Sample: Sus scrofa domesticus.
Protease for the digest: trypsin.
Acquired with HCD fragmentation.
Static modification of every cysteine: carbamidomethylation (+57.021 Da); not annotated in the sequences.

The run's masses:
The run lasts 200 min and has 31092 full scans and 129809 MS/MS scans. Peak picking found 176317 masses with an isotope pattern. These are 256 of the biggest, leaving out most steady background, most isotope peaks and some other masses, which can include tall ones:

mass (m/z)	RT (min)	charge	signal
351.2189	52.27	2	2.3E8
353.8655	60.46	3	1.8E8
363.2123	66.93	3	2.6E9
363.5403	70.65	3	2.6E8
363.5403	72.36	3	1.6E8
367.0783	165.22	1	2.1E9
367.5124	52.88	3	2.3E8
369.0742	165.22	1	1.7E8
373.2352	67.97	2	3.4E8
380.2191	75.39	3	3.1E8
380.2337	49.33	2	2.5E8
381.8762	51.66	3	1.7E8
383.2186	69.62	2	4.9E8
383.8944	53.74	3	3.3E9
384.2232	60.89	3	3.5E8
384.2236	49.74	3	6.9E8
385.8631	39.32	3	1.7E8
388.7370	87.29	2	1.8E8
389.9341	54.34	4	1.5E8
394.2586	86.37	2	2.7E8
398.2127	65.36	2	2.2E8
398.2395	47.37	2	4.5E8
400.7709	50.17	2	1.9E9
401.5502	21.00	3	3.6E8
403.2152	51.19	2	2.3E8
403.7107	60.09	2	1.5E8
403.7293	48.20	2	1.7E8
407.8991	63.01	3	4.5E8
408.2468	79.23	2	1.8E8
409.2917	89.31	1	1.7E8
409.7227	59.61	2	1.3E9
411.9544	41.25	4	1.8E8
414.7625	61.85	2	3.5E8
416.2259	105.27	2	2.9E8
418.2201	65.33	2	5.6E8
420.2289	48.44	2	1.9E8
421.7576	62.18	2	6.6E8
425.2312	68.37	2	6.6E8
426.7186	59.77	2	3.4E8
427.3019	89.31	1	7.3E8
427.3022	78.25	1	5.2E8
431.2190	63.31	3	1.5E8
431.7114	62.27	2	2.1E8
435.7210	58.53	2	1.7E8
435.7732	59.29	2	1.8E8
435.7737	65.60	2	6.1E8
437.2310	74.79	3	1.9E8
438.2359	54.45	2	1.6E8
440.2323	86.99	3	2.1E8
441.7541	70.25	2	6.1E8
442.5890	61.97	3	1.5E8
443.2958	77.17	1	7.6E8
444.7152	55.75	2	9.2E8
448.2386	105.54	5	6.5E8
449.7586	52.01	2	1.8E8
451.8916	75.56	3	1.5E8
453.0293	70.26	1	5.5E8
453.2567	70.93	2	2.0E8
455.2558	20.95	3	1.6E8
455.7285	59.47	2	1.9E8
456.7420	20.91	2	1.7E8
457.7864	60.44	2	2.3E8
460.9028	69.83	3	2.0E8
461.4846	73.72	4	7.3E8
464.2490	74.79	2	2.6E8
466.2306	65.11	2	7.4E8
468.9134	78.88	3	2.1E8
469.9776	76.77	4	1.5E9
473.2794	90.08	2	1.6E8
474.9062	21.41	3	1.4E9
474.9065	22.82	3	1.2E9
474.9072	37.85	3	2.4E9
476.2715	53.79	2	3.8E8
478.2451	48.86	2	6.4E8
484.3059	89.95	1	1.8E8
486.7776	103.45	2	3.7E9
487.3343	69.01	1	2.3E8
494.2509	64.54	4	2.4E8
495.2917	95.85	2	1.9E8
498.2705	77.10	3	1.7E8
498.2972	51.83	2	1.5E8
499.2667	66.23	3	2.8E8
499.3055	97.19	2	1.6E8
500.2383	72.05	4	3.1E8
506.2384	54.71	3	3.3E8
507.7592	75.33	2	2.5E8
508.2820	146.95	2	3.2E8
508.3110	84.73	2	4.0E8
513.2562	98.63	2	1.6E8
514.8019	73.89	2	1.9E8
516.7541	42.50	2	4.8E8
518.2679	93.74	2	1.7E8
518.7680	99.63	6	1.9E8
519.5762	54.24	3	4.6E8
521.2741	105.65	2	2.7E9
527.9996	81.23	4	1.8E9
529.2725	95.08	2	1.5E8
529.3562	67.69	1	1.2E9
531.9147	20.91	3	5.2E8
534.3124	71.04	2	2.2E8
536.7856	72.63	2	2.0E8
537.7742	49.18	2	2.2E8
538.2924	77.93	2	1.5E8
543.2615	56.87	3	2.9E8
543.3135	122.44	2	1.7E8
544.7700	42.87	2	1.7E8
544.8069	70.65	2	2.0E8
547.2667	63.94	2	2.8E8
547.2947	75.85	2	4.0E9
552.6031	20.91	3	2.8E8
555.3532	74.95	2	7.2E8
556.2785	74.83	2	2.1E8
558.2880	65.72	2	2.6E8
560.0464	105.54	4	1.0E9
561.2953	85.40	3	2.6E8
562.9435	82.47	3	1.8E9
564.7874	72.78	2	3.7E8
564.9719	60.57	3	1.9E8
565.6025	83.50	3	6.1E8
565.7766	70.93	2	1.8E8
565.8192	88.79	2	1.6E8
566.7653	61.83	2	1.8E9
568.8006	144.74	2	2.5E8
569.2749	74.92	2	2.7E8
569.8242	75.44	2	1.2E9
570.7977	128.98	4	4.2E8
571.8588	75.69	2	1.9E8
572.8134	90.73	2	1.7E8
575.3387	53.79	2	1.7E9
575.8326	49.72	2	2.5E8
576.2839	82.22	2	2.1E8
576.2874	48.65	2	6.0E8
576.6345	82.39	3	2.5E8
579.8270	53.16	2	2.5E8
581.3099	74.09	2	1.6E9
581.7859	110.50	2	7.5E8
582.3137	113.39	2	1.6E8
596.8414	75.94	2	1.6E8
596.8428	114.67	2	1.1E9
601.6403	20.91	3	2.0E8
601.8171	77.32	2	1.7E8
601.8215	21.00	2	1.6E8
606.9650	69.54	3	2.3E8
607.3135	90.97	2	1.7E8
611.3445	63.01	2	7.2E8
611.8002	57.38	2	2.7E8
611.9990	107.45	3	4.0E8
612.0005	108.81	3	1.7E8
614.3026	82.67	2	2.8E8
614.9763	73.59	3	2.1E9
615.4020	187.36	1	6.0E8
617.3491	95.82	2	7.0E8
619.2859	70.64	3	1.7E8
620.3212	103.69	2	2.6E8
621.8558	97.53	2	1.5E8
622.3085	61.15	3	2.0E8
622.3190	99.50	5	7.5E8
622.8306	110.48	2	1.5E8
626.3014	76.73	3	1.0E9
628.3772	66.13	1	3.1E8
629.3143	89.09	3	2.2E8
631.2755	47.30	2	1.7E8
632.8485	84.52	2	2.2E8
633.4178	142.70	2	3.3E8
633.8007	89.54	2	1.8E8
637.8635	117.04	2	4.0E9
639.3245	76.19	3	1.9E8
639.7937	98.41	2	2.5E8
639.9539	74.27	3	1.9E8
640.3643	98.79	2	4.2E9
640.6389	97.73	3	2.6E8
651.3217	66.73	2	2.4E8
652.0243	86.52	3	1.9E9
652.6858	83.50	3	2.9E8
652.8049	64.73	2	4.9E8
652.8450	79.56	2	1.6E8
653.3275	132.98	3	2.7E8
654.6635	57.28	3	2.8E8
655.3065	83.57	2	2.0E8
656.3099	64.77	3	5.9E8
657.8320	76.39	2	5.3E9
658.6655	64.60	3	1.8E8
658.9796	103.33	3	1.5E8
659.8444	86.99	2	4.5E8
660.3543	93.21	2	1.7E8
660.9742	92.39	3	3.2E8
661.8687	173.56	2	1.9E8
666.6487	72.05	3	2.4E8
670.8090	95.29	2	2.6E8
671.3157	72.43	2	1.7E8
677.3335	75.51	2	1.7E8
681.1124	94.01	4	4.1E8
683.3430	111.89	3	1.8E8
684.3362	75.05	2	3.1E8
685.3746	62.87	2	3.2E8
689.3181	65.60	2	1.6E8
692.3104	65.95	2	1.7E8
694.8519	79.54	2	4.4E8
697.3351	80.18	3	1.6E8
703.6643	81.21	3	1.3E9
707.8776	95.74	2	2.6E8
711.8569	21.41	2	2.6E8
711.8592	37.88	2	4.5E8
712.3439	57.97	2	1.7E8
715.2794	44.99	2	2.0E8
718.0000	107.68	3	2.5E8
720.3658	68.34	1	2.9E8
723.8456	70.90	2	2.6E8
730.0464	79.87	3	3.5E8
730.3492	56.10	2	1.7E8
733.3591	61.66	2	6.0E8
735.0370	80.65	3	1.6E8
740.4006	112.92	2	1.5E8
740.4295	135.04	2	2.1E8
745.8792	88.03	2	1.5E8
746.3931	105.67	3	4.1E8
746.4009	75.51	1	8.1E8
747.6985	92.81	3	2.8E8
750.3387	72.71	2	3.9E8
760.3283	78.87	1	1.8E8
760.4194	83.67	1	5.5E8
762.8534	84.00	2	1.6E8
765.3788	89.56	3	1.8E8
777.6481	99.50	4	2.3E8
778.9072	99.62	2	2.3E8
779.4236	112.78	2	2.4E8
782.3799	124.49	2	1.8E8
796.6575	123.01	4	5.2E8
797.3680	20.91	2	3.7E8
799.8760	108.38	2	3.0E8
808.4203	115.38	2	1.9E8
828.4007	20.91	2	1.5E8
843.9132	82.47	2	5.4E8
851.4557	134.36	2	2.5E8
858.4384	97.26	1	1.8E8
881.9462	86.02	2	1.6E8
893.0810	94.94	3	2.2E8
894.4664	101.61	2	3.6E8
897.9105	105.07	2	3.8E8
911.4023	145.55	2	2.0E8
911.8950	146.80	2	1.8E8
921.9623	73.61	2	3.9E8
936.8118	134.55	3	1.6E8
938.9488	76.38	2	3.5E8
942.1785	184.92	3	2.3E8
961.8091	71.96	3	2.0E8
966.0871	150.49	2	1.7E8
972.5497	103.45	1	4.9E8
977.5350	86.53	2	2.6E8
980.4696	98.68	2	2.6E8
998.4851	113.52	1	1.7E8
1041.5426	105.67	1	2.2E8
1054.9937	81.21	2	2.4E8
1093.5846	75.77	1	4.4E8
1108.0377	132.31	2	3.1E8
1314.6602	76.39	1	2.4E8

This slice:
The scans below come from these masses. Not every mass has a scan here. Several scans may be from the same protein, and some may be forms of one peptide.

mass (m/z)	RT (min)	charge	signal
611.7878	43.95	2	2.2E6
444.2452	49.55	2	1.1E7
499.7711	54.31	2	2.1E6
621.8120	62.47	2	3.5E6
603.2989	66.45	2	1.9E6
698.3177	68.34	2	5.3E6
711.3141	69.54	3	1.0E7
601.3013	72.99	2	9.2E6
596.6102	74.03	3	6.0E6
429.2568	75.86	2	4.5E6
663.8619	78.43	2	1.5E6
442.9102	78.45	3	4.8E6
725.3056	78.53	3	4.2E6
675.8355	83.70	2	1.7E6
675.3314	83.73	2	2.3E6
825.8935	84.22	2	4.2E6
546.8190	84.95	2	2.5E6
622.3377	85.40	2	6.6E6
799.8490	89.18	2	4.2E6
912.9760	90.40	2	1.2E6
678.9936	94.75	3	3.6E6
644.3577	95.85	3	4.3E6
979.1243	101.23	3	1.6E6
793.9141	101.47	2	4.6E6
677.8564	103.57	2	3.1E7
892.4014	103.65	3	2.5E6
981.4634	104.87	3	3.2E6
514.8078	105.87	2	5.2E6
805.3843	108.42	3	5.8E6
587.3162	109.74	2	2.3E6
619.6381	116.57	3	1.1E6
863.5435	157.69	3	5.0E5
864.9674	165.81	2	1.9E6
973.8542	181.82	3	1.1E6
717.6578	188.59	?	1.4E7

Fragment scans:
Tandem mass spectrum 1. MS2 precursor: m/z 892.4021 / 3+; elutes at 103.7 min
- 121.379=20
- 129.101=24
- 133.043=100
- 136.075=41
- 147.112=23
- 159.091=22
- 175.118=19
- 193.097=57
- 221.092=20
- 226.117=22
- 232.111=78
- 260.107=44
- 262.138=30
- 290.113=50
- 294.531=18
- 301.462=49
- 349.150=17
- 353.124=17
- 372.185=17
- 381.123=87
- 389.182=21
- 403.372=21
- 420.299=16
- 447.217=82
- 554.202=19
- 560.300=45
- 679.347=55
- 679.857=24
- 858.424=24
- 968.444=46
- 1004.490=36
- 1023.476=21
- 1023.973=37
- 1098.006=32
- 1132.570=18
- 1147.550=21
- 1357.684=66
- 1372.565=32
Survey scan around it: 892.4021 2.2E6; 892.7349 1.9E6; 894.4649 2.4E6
Marked peaks: 133.043: imm C(cam); 381.123: b3; 447.217: y4; 232.111: CV-CO internal; 1357.684: y12; 193.097: a2; 679.347: y12²⁺; 968.444: y17²⁺; 560.300: y5; 260.107: CV internal; 136.075: imm Y; 1023.973: y18-NH3²⁺; 1004.490: y9; 1098.006: y19²⁺; 262.138: y2; 858.424: y15²⁺; 129.101: y1-H2O; 147.112: y1; 159.091: imm W; 226.117: PQ internal; 1023.476: y18-H2O²⁺; 1147.550: y20²⁺; 221.092: b2; 1132.570: y10; 353.124: a3; 349.150: QGY internal; 372.185: y3-H2O
Interpretation: GYCVMQGYWGDPQKTDEVIGQDK picked at isotope +1
Match confidence: 99%
Competing matches: none in contention

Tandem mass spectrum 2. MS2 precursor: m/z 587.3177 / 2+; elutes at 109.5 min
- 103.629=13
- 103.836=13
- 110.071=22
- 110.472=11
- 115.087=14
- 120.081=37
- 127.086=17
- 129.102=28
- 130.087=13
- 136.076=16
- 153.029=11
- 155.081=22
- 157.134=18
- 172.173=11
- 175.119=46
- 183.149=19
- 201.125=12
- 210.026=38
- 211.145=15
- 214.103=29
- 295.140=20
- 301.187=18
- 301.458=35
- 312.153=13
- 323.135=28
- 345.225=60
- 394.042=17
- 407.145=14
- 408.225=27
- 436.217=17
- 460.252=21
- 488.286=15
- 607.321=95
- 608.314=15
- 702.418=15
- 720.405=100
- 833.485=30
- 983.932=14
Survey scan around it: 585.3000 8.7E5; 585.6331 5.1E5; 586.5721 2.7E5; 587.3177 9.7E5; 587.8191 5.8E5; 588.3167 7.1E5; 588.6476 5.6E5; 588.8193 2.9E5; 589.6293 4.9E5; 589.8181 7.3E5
Marked peaks: 720.405: y6; 607.321: y5; 345.225: y3; 175.119: y1; 120.081: imm F; 833.485: y7; 323.135: b4-H2O; 155.081: GP internal; 460.252: y4; 183.149: PL-CO internal; 436.217: b5-H2O; 127.086: GP-CO internal; 211.145: PL internal
Interpretation: EGGPLLFDGIR
Match confidence: 99%
Competing matches: none in contention

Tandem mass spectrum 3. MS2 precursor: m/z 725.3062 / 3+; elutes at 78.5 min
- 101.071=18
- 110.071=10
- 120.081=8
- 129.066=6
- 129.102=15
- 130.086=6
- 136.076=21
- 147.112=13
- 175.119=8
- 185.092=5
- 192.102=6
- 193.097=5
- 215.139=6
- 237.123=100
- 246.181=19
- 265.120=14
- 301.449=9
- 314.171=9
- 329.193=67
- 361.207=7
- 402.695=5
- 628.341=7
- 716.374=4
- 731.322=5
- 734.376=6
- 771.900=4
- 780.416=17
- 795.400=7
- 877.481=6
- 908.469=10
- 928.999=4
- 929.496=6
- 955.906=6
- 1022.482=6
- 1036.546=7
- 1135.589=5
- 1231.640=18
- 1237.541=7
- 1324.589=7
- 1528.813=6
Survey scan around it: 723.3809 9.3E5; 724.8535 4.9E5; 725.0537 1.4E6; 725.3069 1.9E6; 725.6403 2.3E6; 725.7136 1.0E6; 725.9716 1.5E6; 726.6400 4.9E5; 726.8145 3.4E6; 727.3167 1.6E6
Marked peaks: 237.123: a2; 136.076: imm Y; 246.181: y2; 101.071: imm Q; 129.102: y1-H2O; 265.120: b2; 147.112: y1; 110.071: imm H; 361.207: y3; 1237.541: y10; 1324.589: y11; 130.086: y1-NH3; 734.376: y6; 731.322: y12²⁺; 716.374: y6-H2O
Interpretation: TYEGMMHSSCQQEMLDVK
Match confidence: 90%
Competing matches: none in contention

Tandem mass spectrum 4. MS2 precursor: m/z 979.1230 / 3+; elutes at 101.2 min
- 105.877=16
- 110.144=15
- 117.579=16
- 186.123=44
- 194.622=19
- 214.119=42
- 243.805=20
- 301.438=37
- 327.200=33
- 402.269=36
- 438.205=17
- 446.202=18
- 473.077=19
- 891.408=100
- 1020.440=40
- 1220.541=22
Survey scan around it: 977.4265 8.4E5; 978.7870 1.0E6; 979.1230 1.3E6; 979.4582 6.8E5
Marked peaks: 891.408: y8; 186.123: a2; 214.119: b2; 1020.440: y9; 327.200: b3; 1220.541: y11; 446.202: y8²⁺
Interpretation: NVIAEQEVMETNQVESIEPSENETSK picked at isotope +1
Match confidence: 55%
Competing matches: none in contention

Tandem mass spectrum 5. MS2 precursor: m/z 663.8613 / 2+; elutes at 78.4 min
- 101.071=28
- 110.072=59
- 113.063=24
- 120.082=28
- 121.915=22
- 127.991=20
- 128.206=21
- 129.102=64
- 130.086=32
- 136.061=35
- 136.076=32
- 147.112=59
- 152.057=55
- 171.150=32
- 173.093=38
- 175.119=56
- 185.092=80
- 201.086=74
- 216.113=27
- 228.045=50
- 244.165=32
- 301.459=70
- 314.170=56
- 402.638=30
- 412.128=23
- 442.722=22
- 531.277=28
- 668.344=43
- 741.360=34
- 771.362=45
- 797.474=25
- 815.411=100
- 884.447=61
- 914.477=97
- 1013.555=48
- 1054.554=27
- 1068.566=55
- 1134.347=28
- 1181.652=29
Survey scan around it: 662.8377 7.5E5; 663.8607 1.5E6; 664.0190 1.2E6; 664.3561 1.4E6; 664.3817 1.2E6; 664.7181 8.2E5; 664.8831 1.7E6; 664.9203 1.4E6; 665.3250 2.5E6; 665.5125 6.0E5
Marked peaks: 815.411: y6; 914.477: y7; 201.086: b2; 110.072: imm H; 314.170: b3; 175.119: y1; 1013.555: y8; 668.344: y5; 173.093: a2; 120.082: imm F
Interpretation: EALVVFHENIR
Match confidence: 99%
Competing matches: none in contention

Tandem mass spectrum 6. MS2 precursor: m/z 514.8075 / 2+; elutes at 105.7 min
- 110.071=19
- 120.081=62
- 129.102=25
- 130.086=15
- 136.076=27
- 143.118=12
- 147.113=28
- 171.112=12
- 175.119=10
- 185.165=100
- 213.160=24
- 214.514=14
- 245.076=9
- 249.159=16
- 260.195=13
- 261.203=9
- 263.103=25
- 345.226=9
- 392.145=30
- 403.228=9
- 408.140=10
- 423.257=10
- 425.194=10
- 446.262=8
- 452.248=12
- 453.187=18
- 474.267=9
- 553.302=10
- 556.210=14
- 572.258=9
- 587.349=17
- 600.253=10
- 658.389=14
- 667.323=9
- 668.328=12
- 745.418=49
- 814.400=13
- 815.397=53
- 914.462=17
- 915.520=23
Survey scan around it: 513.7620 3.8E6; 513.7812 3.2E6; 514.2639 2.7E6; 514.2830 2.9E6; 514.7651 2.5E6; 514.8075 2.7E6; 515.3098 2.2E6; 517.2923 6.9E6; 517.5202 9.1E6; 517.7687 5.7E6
Marked peaks: 745.418: y7; 915.520: y9; 587.349: y5; 658.389: y6; 171.112: b2; 143.118: a2; 175.119: y1; 345.226: y3; 474.267: y4
Interpretation: LGLSALEGLR
Match confidence: 99%
Competing matches: none in contention

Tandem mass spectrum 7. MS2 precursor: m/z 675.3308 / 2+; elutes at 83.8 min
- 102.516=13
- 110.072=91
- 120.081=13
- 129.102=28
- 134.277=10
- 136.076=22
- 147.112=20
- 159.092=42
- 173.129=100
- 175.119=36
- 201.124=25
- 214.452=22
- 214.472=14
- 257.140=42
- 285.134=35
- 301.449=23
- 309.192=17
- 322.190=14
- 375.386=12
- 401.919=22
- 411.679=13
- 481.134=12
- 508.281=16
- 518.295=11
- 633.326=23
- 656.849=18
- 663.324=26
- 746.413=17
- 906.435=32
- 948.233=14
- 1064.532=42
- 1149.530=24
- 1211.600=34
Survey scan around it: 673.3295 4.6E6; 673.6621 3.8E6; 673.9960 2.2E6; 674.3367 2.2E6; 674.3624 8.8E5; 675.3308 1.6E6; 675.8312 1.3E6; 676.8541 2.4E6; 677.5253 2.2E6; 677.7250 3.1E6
Marked peaks: 173.129: a2; 159.092: imm W; 906.435: y8; 129.102: y1-H2O; 201.124: b2; 1149.530: y10; 633.326: y6; 147.112: y1; 746.413: y7; 518.295: y5
Interpretation: TVGWCLDATAQK
Match confidence: 99%
Competing matches: none in contention

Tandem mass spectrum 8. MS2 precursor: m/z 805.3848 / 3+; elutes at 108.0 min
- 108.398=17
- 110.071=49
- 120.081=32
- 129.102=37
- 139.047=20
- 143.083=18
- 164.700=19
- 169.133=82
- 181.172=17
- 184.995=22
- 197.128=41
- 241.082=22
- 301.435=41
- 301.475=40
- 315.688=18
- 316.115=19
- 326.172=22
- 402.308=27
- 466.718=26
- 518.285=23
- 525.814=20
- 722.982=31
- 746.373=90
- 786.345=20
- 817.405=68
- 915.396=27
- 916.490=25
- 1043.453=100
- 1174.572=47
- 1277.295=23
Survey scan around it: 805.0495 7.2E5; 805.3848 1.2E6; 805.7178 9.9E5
Marked peaks: 1043.453: b8; 746.373: y6; 169.133: PV-CO internal; 817.405: y7; 110.071: imm H; 1174.572: y10; 197.128: PV internal; 129.102: y1-H2O; 915.396: b7; 916.490: y8; 518.285: y4; 326.172: PVE internal; 786.345: b6
Interpretation: VWAHYEEQPVEEVAPMLEEK picked at isotope +1
Match confidence: 90%
Competing matches: none in contention

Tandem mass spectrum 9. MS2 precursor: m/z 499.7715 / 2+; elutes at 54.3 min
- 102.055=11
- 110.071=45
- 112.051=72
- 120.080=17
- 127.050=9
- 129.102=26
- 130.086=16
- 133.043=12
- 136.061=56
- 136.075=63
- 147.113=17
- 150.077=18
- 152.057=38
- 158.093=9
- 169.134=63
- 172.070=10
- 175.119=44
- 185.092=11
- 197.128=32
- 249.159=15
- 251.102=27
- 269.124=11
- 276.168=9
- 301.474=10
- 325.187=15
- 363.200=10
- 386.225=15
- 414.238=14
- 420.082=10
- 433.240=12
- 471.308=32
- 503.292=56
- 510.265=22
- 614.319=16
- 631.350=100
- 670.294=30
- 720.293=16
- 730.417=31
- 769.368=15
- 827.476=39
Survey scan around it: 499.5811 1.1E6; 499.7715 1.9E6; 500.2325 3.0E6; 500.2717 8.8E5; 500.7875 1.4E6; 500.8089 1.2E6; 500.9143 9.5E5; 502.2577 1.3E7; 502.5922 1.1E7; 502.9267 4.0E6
Marked peaks: 631.350: y6; 503.292: y5; 175.119: y1; 827.476: y8; 730.417: y7; 614.319: y6-NH3; 325.187: PVQ internal; 414.238: y8²⁺; 269.124: b3; 172.070: b2; 158.093: y1-NH3
Interpretation: GNPVQGLASR
Match confidence: 99%
Competing matches: none in contention

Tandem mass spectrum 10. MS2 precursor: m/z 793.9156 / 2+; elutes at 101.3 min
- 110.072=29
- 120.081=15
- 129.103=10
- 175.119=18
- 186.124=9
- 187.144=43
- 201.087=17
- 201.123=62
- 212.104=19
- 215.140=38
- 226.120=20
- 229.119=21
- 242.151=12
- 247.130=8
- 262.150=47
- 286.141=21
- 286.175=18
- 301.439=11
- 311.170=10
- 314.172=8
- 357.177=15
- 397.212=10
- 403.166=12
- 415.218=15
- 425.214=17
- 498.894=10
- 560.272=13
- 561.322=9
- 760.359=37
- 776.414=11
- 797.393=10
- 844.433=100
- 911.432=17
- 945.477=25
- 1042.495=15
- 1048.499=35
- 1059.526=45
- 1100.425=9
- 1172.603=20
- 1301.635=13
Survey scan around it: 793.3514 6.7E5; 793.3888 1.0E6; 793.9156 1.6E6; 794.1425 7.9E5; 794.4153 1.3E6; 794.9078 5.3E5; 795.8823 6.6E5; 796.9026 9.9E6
Marked peaks: 844.433: y7; 1059.526: y9; 187.144: a2; 215.140: b2; 945.477: y8; 1172.603: y10; 286.175: b3; 175.119: y1; 201.087: AE internal; 415.218: b4; 1042.495: y9-NH3; 357.177: ELN internal; 1301.635: y11; 403.166: ELC internal; 397.212: b4-H2O; 561.322: y4; 314.172: LAE internal
Interpretation: TLAELNTPGELCIR
Match confidence: 99%
Competing matches: none in contention

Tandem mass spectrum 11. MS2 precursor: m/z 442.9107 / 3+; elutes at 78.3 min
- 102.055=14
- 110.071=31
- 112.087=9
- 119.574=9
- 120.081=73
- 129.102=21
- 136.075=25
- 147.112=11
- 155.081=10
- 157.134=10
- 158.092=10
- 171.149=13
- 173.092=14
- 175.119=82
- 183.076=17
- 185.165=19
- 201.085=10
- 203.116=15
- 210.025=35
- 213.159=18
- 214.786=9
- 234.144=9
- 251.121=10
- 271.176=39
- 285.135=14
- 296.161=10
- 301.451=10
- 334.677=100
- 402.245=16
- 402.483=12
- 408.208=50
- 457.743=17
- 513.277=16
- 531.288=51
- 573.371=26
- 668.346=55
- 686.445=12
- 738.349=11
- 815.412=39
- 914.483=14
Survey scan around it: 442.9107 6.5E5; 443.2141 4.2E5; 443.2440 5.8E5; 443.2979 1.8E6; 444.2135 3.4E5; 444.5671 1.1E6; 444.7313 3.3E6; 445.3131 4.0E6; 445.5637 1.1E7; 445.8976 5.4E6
Same neutral mass as scan 5, in a different charge state and at about the same time. The peaks in common include that scan's b2, y1, y5, y6 and y7.
Marked peaks: 334.677: y5²⁺; 175.119: y1; 120.081: imm F; 668.346: y5; 531.288: y4; 408.208: y6²⁺; 271.176: y2-NH3; 815.412: y6; 110.071: imm H; 185.165: LV-CO internal; 213.159: LV internal; 183.076: b2-H2O; 457.743: y7²⁺; 402.245: y3; 513.277: y4-H2O; 173.092: a2; 914.483: y7; 102.055: a1; 285.135: FH internal; 201.085: b2; 296.161: b3-H2O; 158.092: y1-NH3; 112.087: imm R-NH3
Interpretation: EALVVFHENIR
Match confidence: 99%
Competing matches: none in contention

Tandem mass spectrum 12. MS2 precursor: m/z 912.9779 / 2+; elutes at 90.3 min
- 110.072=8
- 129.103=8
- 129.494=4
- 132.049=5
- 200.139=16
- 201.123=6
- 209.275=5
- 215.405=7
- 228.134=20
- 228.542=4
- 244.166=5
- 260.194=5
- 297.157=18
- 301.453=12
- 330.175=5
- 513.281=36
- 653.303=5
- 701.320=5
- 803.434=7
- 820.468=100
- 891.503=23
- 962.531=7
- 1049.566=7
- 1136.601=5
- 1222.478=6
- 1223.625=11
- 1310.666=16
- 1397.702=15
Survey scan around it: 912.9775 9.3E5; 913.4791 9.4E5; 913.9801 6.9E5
Marked peaks: 820.468: y8; 513.281: y5; 891.503: y9; 228.134: b2; 297.157: b3-H2O; 200.139: a2; 1310.666: y14; 1397.702: y15; 1223.625: y13; 962.531: y10; 803.434: y8-NH3; 1049.566: y11; 201.123: LS internal; 1136.601: y12
Interpretation: NLSLSSSSSAAPPLPSPGR
Match confidence: 99%
Competing matches: none in contention

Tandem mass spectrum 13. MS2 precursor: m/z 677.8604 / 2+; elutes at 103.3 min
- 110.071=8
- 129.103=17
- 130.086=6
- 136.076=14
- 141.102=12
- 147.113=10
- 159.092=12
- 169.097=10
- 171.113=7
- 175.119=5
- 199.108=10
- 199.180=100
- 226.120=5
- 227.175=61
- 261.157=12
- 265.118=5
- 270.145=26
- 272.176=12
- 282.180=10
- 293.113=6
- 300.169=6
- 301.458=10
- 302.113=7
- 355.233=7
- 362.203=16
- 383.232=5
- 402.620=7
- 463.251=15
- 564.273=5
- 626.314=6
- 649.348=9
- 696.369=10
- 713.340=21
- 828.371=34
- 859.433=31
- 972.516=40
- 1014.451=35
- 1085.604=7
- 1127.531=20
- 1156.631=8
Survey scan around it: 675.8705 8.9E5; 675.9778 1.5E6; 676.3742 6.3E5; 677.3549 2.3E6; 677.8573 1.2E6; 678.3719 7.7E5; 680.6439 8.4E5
Marked peaks: 199.180: a2; 227.175: b2; 1014.451: y8; 828.371: y7; 713.340: y6; 1127.531: y9; 129.103: y1-H2O; 362.203: y3; 463.251: y4; 136.076: imm Y; 272.176: IW-CO internal; 159.092: imm W; 261.157: y2; 147.113: y1; 302.113: WD internal; 300.169: IW internal; 130.086: y1-NH3; 626.314: y5; 265.118: YT internal; 564.273: y9²⁺
Interpretation: LIIWDSYTTNK picked at isotope +1
Match confidence: 90%
Competing matches: none in contention

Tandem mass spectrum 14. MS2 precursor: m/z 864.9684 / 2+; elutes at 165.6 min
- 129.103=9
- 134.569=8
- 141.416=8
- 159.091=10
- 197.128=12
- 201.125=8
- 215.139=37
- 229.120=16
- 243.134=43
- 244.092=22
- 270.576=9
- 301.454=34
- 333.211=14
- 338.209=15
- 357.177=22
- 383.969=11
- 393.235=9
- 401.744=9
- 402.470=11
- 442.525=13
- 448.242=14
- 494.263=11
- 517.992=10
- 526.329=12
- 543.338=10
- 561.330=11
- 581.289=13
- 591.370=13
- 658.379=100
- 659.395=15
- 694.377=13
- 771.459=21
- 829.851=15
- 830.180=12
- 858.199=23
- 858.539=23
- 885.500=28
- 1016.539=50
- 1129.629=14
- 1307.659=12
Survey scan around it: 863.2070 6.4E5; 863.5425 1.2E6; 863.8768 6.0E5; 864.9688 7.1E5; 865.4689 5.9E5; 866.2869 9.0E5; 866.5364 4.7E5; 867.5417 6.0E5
Marked peaks: 658.379: y6; 1016.539: y9; 243.134: b2; 215.139: a2; 885.500: y8; 244.092: DQ internal; 357.177: LDQ internal; 771.459: y7; 229.120: LD internal; 338.209: b3-H2O; 1129.629: y10; 333.211: y3; 448.242: y4; 581.289: b5-H2O; 694.377: b6-H2O; 561.330: y5; 129.103: y1-H2O; 201.125: LD-CO internal
Interpretation: ELLDQLMNLPLDSVK picked at isotope +1
Match confidence: 99%
Competing matches: none in contention

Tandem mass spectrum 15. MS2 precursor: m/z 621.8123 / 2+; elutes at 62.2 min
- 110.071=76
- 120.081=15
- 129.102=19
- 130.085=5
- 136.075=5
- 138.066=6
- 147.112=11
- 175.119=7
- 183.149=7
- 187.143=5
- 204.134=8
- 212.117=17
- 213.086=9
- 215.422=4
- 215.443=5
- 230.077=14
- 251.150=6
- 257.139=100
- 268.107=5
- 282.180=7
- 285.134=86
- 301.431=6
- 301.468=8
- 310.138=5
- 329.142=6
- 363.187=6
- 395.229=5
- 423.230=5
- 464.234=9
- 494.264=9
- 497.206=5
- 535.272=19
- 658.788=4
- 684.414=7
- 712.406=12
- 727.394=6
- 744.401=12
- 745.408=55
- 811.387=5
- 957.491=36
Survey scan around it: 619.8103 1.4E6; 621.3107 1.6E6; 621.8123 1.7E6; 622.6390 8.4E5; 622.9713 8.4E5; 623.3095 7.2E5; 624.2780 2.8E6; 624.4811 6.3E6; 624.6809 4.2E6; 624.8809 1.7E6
Marked peaks: 257.139: a2; 285.134: b2; 110.071: imm H; 745.408: y7; 957.491: y9; 535.272: y5; 129.102: y1-H2O; 120.081: imm F; 147.112: y1; 213.086: PD internal; 464.234: y4; 282.180: PIA internal; 727.394: y7-H2O; 363.187: y3; 130.085: y1-NH3; 310.138: PDP internal
Interpretation: HFPDPIATSEK picked at isotope +1
Match confidence: 99%
Competing matches: none in contention

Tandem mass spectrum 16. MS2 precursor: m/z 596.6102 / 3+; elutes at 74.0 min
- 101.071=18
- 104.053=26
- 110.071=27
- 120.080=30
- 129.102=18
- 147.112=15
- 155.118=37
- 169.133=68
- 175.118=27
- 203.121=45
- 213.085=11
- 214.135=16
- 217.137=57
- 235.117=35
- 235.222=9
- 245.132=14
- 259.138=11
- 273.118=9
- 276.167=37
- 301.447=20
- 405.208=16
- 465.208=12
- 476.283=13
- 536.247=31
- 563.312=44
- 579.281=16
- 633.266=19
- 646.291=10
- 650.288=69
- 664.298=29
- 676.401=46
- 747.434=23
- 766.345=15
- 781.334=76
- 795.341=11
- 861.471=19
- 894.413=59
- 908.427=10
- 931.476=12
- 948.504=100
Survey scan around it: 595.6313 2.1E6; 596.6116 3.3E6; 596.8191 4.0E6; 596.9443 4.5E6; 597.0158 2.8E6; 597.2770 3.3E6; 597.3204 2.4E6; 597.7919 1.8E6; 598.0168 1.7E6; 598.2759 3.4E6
Marked peaks: 781.334: y6; 650.288: y5; 894.413: b8; 203.121: a2; 276.167: y2; 536.247: y4; 664.298: PHTEAQ internal; 110.071: imm H; 175.118: y1; 104.053: imm M; 633.266: y5-NH3; 101.071: imm Q; 405.208: y3; 766.345: b7; 465.208: PHTE internal; 259.138: y2-NH3
Interpretation: VMPHTEAQIMNMETR
Match confidence: 99%
Competing matches: none in contention
Likely also present: LMSNALSTVTR/2 at m/z 596.82, with 245.132: b2; 476.283: y4; 563.312: y5; 676.401: y6; 747.434: y7; 861.471: y8; 948.504: y9

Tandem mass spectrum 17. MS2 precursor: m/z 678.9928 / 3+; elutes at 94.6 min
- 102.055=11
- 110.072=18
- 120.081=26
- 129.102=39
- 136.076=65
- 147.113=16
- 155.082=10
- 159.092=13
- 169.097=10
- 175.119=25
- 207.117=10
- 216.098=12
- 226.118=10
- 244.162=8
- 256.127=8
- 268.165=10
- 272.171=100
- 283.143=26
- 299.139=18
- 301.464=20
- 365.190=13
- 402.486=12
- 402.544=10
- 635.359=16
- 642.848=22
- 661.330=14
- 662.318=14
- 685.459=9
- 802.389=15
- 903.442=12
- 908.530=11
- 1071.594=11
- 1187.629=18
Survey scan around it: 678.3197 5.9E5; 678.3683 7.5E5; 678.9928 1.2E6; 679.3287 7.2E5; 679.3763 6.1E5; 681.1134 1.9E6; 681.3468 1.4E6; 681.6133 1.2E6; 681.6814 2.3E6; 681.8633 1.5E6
Marked peaks: none
Interpretation: none found

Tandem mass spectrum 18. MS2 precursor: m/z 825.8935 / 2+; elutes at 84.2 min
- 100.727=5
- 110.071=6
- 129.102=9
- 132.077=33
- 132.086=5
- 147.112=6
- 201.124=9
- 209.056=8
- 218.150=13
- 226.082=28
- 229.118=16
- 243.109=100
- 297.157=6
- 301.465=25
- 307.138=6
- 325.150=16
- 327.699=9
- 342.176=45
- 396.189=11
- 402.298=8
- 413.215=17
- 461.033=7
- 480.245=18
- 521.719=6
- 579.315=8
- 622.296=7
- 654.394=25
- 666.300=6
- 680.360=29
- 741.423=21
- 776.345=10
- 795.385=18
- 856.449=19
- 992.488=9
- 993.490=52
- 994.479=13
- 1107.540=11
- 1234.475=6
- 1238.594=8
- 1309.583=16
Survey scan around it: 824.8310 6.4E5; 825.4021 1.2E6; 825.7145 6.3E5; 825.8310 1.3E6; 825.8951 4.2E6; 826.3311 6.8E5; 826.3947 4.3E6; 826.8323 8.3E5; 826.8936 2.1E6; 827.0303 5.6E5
Marked peaks: 413.215: b4; 396.189: b4-NH3; 129.102: y1-H2O; 1238.594: y11; 622.296: y5; 307.138: y2; 147.112: y1
Interpretation: ANLNGMVISEDTVCK
Match confidence: 65%
Competing matches: none in contention

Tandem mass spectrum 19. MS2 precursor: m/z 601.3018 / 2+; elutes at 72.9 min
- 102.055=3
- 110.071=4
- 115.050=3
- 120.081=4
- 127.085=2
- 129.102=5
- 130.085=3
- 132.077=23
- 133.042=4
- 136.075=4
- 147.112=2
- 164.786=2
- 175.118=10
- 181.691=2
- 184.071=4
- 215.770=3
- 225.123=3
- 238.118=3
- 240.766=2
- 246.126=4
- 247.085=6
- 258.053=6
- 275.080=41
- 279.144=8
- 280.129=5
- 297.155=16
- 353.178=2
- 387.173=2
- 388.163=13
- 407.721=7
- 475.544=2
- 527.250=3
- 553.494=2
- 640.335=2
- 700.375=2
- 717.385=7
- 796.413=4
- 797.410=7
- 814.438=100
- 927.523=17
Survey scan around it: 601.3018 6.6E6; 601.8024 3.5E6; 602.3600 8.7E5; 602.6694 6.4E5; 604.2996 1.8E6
Marked peaks: 814.438: y7; 275.080: b2; 927.523: y8; 388.163: b3; 175.118: y1; 407.721: y7²⁺; 717.385: y6; 797.410: y7-NH3; 247.085: a2; 258.053: b2-NH3; 133.042: imm C(cam)
Interpretation: NCLPDSVQIR
Match confidence: 90%
Competing matches: none in contention

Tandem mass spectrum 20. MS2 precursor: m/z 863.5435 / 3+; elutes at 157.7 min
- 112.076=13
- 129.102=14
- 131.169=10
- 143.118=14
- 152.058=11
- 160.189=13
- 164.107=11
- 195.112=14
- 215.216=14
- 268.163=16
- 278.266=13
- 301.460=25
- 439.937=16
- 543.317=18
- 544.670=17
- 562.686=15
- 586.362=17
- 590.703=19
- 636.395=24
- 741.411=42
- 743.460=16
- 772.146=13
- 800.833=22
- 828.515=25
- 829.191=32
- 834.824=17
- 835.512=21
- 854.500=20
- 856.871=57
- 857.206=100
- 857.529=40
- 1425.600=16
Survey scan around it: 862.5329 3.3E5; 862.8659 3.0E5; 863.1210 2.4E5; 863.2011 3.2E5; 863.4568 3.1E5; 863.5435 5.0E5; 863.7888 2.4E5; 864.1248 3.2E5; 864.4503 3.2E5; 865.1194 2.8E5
Marked peaks: none
Interpretation: no peptide assigned

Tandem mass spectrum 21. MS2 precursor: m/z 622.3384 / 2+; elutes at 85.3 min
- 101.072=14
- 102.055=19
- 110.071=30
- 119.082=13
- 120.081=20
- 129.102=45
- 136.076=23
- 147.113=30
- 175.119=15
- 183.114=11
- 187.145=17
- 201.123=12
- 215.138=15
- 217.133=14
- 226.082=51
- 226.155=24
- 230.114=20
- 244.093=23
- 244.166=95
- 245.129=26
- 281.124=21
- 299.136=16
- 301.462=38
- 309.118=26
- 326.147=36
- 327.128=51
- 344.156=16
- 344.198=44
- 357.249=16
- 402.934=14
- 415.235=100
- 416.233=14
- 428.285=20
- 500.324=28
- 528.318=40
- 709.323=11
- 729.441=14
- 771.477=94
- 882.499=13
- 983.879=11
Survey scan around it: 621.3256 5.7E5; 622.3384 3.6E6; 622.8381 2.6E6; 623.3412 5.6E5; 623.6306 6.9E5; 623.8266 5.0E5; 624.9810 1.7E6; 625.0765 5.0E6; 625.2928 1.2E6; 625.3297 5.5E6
Marked peaks: 415.235: PFVA internal; 244.166: y2; 771.477: y7; 226.082: b2-H2O; 327.128: b3-H2O; 129.102: y1-H2O; 344.198: PFV internal; 528.318: PFVAL internal; 326.147: NTQ-H2O internal; 147.113: y1; 226.155: y2-H2O; 244.093: b2; 428.285: y4; 120.081: imm F; 102.055: a1; 344.156: NTQ internal; 357.249: y3; 101.072: imm Q
Interpretation: ENTQPFVALPK
Match confidence: 99%
Competing matches: none in contention

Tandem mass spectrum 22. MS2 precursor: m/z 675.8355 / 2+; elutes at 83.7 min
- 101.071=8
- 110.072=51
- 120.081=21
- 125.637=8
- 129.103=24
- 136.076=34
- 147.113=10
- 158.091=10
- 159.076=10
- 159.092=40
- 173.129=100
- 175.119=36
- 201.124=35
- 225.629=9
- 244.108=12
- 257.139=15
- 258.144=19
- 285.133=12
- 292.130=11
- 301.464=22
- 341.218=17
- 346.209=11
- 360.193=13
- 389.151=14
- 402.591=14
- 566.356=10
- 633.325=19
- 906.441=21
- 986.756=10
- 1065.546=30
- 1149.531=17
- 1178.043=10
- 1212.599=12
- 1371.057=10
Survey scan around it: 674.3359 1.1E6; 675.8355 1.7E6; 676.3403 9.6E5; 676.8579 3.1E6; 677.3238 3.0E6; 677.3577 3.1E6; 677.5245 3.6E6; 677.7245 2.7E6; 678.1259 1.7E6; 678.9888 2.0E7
Marked peaks: 173.129: a2; 159.092: imm W; 201.124: b2; 129.103: y1-H2O; 906.441: y8; 633.325: y6; 258.144: b3; 1149.531: y10; 389.151: CLD internal; 346.209: y3; 147.113: y1; 101.071: imm Q
Interpretation: TVGWCLDATAQK picked at isotope +1
Match confidence: 90%
Competing matches: none in contention

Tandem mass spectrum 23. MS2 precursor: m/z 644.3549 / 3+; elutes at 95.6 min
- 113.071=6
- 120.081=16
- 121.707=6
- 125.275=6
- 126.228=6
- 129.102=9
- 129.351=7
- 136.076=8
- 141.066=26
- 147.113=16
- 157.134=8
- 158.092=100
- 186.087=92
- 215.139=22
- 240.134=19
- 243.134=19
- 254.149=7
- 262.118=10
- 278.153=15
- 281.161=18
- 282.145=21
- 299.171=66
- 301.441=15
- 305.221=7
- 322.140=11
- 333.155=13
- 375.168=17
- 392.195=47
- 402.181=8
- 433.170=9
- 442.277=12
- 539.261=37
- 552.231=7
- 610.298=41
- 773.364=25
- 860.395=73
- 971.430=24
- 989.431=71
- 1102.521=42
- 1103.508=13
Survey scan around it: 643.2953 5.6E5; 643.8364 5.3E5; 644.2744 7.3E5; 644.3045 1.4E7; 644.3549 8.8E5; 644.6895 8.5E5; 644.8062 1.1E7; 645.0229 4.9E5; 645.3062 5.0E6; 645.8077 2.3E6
Marked peaks: none
Interpretation: unassigned
Part of the spectrum fits: NALESYAFNMK/2 at m/z 644.30, with 147.113: y1; 186.087: b2; 278.153: y2; 299.171: b3; 392.195: y3; 539.261: y4; 610.298: y5; 773.364: y6; 860.395: y7; 1102.521: y9

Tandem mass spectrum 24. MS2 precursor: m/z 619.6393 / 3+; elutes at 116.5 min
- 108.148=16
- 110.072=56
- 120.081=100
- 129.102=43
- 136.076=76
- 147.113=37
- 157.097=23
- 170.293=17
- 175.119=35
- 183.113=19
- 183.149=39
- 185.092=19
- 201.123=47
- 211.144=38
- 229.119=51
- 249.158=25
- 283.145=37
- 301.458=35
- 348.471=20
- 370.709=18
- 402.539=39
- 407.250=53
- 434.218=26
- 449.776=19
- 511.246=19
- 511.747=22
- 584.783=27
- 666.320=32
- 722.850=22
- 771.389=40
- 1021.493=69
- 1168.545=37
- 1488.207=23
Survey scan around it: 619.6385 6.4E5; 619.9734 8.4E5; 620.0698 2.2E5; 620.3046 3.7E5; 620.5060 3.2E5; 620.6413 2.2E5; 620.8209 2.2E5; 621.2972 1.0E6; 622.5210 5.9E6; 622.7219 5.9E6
Marked peaks: 120.081: imm F; 136.076: imm Y; 1021.493: y8; 110.072: imm H; 229.119: b2; 201.123: a2; 771.389: y6; 183.149: PL-CO internal; 211.144: PL internal; 1168.545: y9; 175.119: y1; 666.320: y10²⁺; 584.783: y9²⁺; 434.218: y3; 157.097: SP-CO internal; 722.850: y11²⁺; 511.747: y8²⁺ iso1; 185.092: SP internal; 511.246: y8²⁺
Interpretation: LDSPLYFSYSHLVCR
Match confidence: 99%
Competing matches: none in contention

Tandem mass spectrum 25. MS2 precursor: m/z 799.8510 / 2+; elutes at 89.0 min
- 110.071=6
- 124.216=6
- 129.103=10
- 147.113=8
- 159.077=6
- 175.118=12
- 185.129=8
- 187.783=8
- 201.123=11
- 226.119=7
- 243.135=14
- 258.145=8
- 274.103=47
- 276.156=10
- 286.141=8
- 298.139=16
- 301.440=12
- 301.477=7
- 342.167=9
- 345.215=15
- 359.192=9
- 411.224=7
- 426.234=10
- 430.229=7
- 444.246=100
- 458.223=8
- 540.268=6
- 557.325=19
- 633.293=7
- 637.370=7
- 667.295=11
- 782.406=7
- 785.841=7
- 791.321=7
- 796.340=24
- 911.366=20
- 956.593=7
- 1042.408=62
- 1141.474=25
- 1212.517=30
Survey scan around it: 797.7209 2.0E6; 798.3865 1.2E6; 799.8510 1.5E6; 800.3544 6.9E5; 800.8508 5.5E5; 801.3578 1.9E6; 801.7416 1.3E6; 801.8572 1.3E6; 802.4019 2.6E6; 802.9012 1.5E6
Marked peaks: 1042.408: y8; 274.103: b3; 1212.517: y10; 1141.474: y9; 796.340: y6; 911.366: y7; 175.118: y1; 667.295: y5; 458.223: b5; 286.141: GDI internal; 185.129: IA internal; 430.229: a5; 159.077: b2
Interpretation: TGDIAVMDEQGFCR
Match confidence: 99%
Competing matches: none in contention

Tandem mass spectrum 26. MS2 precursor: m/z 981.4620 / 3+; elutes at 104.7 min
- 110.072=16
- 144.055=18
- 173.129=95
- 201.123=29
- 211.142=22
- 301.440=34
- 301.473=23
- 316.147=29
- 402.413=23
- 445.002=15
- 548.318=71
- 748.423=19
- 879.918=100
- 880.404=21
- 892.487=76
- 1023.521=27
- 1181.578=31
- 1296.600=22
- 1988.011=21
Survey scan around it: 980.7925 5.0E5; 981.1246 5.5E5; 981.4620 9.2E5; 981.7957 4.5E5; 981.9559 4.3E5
Marked peaks: 173.129: a2; 892.487: y8; 548.318: y4; 1181.578: y11; 201.123: b2; 316.147: b3; 1023.521: y9; 1296.600: y12; 211.142: IP internal; 880.404: b16²⁺; 748.423: y6; 110.072: imm H
Interpretation: SLDSTDTYPQHAQSLDGTMGSSIPLYR picked at isotope +2
Match confidence: 90%
Competing matches: none in contention

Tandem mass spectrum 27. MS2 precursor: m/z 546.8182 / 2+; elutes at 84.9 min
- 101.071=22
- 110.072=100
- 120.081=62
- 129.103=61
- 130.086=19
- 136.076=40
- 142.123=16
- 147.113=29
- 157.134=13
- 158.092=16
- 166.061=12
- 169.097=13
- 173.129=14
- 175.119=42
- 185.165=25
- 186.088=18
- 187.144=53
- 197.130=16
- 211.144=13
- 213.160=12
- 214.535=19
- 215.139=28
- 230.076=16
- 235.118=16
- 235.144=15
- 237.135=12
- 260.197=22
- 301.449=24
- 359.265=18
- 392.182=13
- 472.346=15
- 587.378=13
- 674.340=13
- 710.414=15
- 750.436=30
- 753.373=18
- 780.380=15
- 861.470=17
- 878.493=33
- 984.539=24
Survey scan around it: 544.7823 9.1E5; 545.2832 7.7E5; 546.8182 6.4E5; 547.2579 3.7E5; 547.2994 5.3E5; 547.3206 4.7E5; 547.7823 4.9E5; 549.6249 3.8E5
Marked peaks: 129.103: y1-H2O; 187.144: a2; 136.076: imm Y; 878.493: y7; 750.436: y6; 147.113: y1; 215.139: b2; 260.197: y2; 101.071: imm Q; 130.086: y1-NH3; 359.265: y3; 861.470: y7-NH3; 197.130: b2-H2O; 472.346: y4; 392.182: YDI internal; 587.378: y5
Interpretation: LTQYDIVIK
Match confidence: 99%
Competing matches: none in contention

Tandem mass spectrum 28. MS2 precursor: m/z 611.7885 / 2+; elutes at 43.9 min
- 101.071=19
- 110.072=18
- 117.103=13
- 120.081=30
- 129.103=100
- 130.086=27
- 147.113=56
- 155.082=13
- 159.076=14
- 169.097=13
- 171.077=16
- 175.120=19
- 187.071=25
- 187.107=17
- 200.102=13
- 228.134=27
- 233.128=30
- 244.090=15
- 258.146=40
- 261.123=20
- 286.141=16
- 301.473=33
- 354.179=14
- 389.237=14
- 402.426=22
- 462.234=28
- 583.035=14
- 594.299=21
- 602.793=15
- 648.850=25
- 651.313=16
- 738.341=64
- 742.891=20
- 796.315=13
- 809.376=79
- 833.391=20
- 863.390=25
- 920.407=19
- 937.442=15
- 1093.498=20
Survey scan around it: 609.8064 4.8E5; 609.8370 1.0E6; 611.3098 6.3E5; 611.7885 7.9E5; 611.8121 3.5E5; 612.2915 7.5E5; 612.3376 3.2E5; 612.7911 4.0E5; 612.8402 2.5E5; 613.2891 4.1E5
Marked peaks: 129.103: y1-H2O; 809.376: y8; 738.341: y7; 147.113: y1; 258.146: a3; 120.081: imm F; 462.234: y4-NH3; 130.086: y1-NH3; 228.134: VQ internal; 187.071: b2; 594.299: y5; 920.407: y9-NH3; 101.071: imm Q; 651.313: y6; 286.141: b3; 937.442: y9; 602.793: p-H2O²⁺; 159.076: a2; 200.102: QA internal
Interpretation: ADVQASGDQGFK
Match confidence: 99%
Competing matches: none in contention

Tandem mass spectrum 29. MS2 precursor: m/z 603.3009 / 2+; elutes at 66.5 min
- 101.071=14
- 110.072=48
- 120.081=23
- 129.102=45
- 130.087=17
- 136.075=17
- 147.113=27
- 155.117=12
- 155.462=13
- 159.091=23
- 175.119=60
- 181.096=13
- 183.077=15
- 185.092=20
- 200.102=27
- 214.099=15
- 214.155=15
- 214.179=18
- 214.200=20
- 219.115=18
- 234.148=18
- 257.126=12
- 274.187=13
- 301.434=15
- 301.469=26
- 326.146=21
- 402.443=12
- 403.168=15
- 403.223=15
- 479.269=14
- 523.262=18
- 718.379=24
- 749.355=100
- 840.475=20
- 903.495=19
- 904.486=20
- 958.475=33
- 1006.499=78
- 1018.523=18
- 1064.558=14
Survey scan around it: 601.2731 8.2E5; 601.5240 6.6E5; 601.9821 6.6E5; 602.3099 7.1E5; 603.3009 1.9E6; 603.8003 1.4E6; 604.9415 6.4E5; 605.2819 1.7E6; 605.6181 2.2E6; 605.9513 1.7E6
Marked peaks: 749.355: y6; 1006.499: y9; 175.119: y1; 200.102: b2; 120.081: imm F; 326.146: b4-H2O; 523.262: y4; 183.077: b2-NH3; 101.071: imm Q; 257.126: b3
Interpretation: AQGSLPEFSNR
Match confidence: 95%
Competing matches: none in contention

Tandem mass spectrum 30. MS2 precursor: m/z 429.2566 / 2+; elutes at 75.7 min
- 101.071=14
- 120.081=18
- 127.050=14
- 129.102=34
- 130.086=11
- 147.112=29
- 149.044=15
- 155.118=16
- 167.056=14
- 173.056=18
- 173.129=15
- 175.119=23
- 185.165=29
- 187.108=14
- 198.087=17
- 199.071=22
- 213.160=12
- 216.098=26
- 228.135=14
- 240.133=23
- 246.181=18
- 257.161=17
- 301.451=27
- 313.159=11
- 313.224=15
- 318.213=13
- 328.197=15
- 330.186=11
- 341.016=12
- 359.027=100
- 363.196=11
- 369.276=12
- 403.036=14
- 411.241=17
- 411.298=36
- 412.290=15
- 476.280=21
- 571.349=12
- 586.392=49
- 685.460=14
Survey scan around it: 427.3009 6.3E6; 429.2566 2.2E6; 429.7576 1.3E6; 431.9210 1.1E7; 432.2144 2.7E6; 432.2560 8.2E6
Marked peaks: 586.392: y6; 129.102: y1-H2O; 147.112: y1; 246.181: y2; 173.056: b2; 685.460: y7; 130.086: y1-NH3
Interpretation: GDVGLGLVK
Match confidence: 80%
Competing matches: none in contention

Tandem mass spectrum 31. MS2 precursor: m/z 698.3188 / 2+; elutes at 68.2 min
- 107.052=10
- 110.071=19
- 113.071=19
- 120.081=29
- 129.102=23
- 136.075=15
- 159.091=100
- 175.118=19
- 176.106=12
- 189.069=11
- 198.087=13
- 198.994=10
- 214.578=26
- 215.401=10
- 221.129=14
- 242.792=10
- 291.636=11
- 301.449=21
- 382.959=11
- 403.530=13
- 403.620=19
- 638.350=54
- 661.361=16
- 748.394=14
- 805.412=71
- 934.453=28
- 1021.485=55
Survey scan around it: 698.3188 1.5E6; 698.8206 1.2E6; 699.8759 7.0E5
Marked peaks: 159.091: imm W; 805.412: y8; 1021.485: y10; 934.453: y9; 175.118: y1; 661.361: y6; 748.394: y7; 189.069: b2
Interpretation: GMWSEGSGSQTIR
Match confidence: 99%
Competing matches: none in contention

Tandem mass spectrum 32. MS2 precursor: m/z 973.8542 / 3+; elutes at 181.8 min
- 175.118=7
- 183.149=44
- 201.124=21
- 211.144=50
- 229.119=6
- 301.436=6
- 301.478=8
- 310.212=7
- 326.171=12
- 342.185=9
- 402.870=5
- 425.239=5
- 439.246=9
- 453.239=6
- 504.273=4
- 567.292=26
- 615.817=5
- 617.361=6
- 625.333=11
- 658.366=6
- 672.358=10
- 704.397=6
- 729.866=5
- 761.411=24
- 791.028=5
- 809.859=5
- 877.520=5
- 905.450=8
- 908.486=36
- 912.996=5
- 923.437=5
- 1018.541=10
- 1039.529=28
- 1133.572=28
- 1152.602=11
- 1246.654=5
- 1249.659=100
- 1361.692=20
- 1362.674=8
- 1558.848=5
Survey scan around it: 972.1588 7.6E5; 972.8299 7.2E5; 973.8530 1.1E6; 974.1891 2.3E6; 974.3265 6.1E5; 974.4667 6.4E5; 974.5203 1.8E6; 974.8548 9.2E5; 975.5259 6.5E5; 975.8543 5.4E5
Marked peaks: 1249.659: y11; 211.144: IP internal; 183.149: IP-CO internal; 908.486: y8; 1039.529: y9; 1133.572: b10; 567.292: b10²⁺; 761.411: y7; 201.124: a2; 1361.692: b12; 326.171: b3; 1152.602: y10; 625.333: y11²⁺; 342.185: PLM internal; 175.118: y1; 310.212: PLV internal; 229.119: b2; 617.361: y5; 704.397: y6; 729.866: b13²⁺; 1246.654: b11; 425.239: VLDP internal; 1558.848: y14; 504.273: y4
Interpretation: DIPILQCHGVLDPLVPLMFGSLTVER
Match confidence: 99%
Competing matches: none in contention

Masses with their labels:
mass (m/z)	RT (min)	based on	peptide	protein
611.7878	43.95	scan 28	ADVQASGDQGFK	Inter-alpha-trypsin inhibitor heavy chain H1 (A0A8D1NAS7)
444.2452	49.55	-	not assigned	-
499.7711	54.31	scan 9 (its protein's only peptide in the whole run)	GNPVQGLASR	Cytochrome c oxidase subunit 4 (A0A8D1AQF2) (rests on one peptide)
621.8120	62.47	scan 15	HFPDPIATSEK picked at isotope +1	Niban 1/2/3 domain-containing protein (A0A8D0MTK6)
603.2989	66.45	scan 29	AQGSLPEFSNR	Inter-alpha-trypsin inhibitor heavy chain H1 (A0A8D1NAS7)
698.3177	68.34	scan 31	GMWSEGSGSQTIR	SND1
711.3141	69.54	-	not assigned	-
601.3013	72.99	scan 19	NCLPDSVQIR	EIF6
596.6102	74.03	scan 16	VMPHTEAQIMNMETR	ACSF2
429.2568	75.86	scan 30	GDVGLGLVK (uncertain)	SND1, if the peptide is right
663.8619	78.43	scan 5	EALVVFHENIR	ACSF2
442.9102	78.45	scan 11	EALVVFHENIR	ACSF2
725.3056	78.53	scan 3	TYEGMMHSSCQQEMLDVK	LYPLA1
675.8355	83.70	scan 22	TVGWCLDATAQK picked at isotope +1	ACSF2
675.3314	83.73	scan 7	TVGWCLDATAQK	ACSF2
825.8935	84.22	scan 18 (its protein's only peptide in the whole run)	ANLNGMVISEDTVCK (uncertain)	WDR76, if the peptide is right (rests on one peptide)
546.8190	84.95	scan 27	LTQYDIVIK	Inter-alpha-trypsin inhibitor heavy chain H1 (A0A8D1NAS7)
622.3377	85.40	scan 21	ENTQPFVALPK	Niban 1/2/3 domain-containing protein (A0A8D0MTK6)
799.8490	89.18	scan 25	TGDIAVMDEQGFCR	ACSF2
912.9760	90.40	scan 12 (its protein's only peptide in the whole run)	NLSLSSSSSAAPPLPSPGR	WAS/WASL-interacting protein family member 1 (A0A8D1GQF1) (rests on one peptide)
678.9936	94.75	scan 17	not assigned	-
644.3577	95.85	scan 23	not assigned	-
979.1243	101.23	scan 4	NVIAEQEVMETNQVESIEPSENETSK picked at isotope +1 (uncertain)	PNN, if the peptide is right
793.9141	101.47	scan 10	TLAELNTPGELCIR	ACSF2
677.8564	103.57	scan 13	LIIWDSYTTNK picked at isotope +1	GNB1
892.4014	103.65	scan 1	GYCVMQGYWGDPQKTDEVIGQDK picked at isotope +1	ACSF2
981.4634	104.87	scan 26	SLDSTDTYPQHAQSLDGTMGSSIPLYR picked at isotope +2	Sorbin and SH3 domain containing 2 (A0A8D1EKS8)
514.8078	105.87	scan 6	LGLSALEGLR	TPD52 like 2 (A0A8D1NRZ8)
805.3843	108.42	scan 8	VWAHYEEQPVEEVAPMLEEK picked at isotope +1	SND1
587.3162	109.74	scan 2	EGGPLLFDGIR	procollagen-proline 3-dioxygenase (A0A8D2BM35)
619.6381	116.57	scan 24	LDSPLYFSYSHLVCR	procollagen-proline 3-dioxygenase (A0A8D2BM35)
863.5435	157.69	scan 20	not assigned	-
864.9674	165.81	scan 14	ELLDQLMNLPLDSVK picked at isotope +1	Niban 1/2/3 domain-containing protein (A0A8D0MTK6)
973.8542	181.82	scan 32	DIPILQCHGVLDPLVPLMFGSLTVER	LYPLA1
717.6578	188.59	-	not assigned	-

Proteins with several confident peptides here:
- Scans 1, 5, 7, 10, 11, 16, 22 and 25: 6 peptides of Medium-chain acyl-CoA ligase ACSF2, mitochondrial (ACSF2, A0A8D1GYE4). These scans cover residues 199-210, 215-225, 562-613 and 617-630 of its 741 residues.
- Scans 2 and 24: 2 peptides of procollagen-proline 3-dioxygenase (A0A8D2BM35). These scans cover residues 448-458 and 555-569 of its 746 residues.
- Scans 3 and 32: 2 peptides of Acyl-protein thioesterase 1 (LYPLA1, A0A0B8RTH9). These scans cover residues 163-188 and 202-219 of its 230 residues.
- Scans 8 and 31: 2 peptides of Staphylococcal nuclease domain-containing protein (SND1, A0A8D1MXM2). These scans cover residues 162-174 and 657-676 of its 910 residues. Scan 30 may belong here too.
- Scans 14, 15 and 21: 3 peptides of Niban 1/2/3 domain-containing protein (A0A8D0MTK6). These scans cover residues 139-160 and 391-405 of its 934 residues.
- Scans 27, 28 and 29: 3 peptides of Inter-alpha-trypsin inhibitor heavy chain H1 (A0A8D1NAS7). These scans cover residues 164-172, 404-414 and 545-556 of its 927 residues.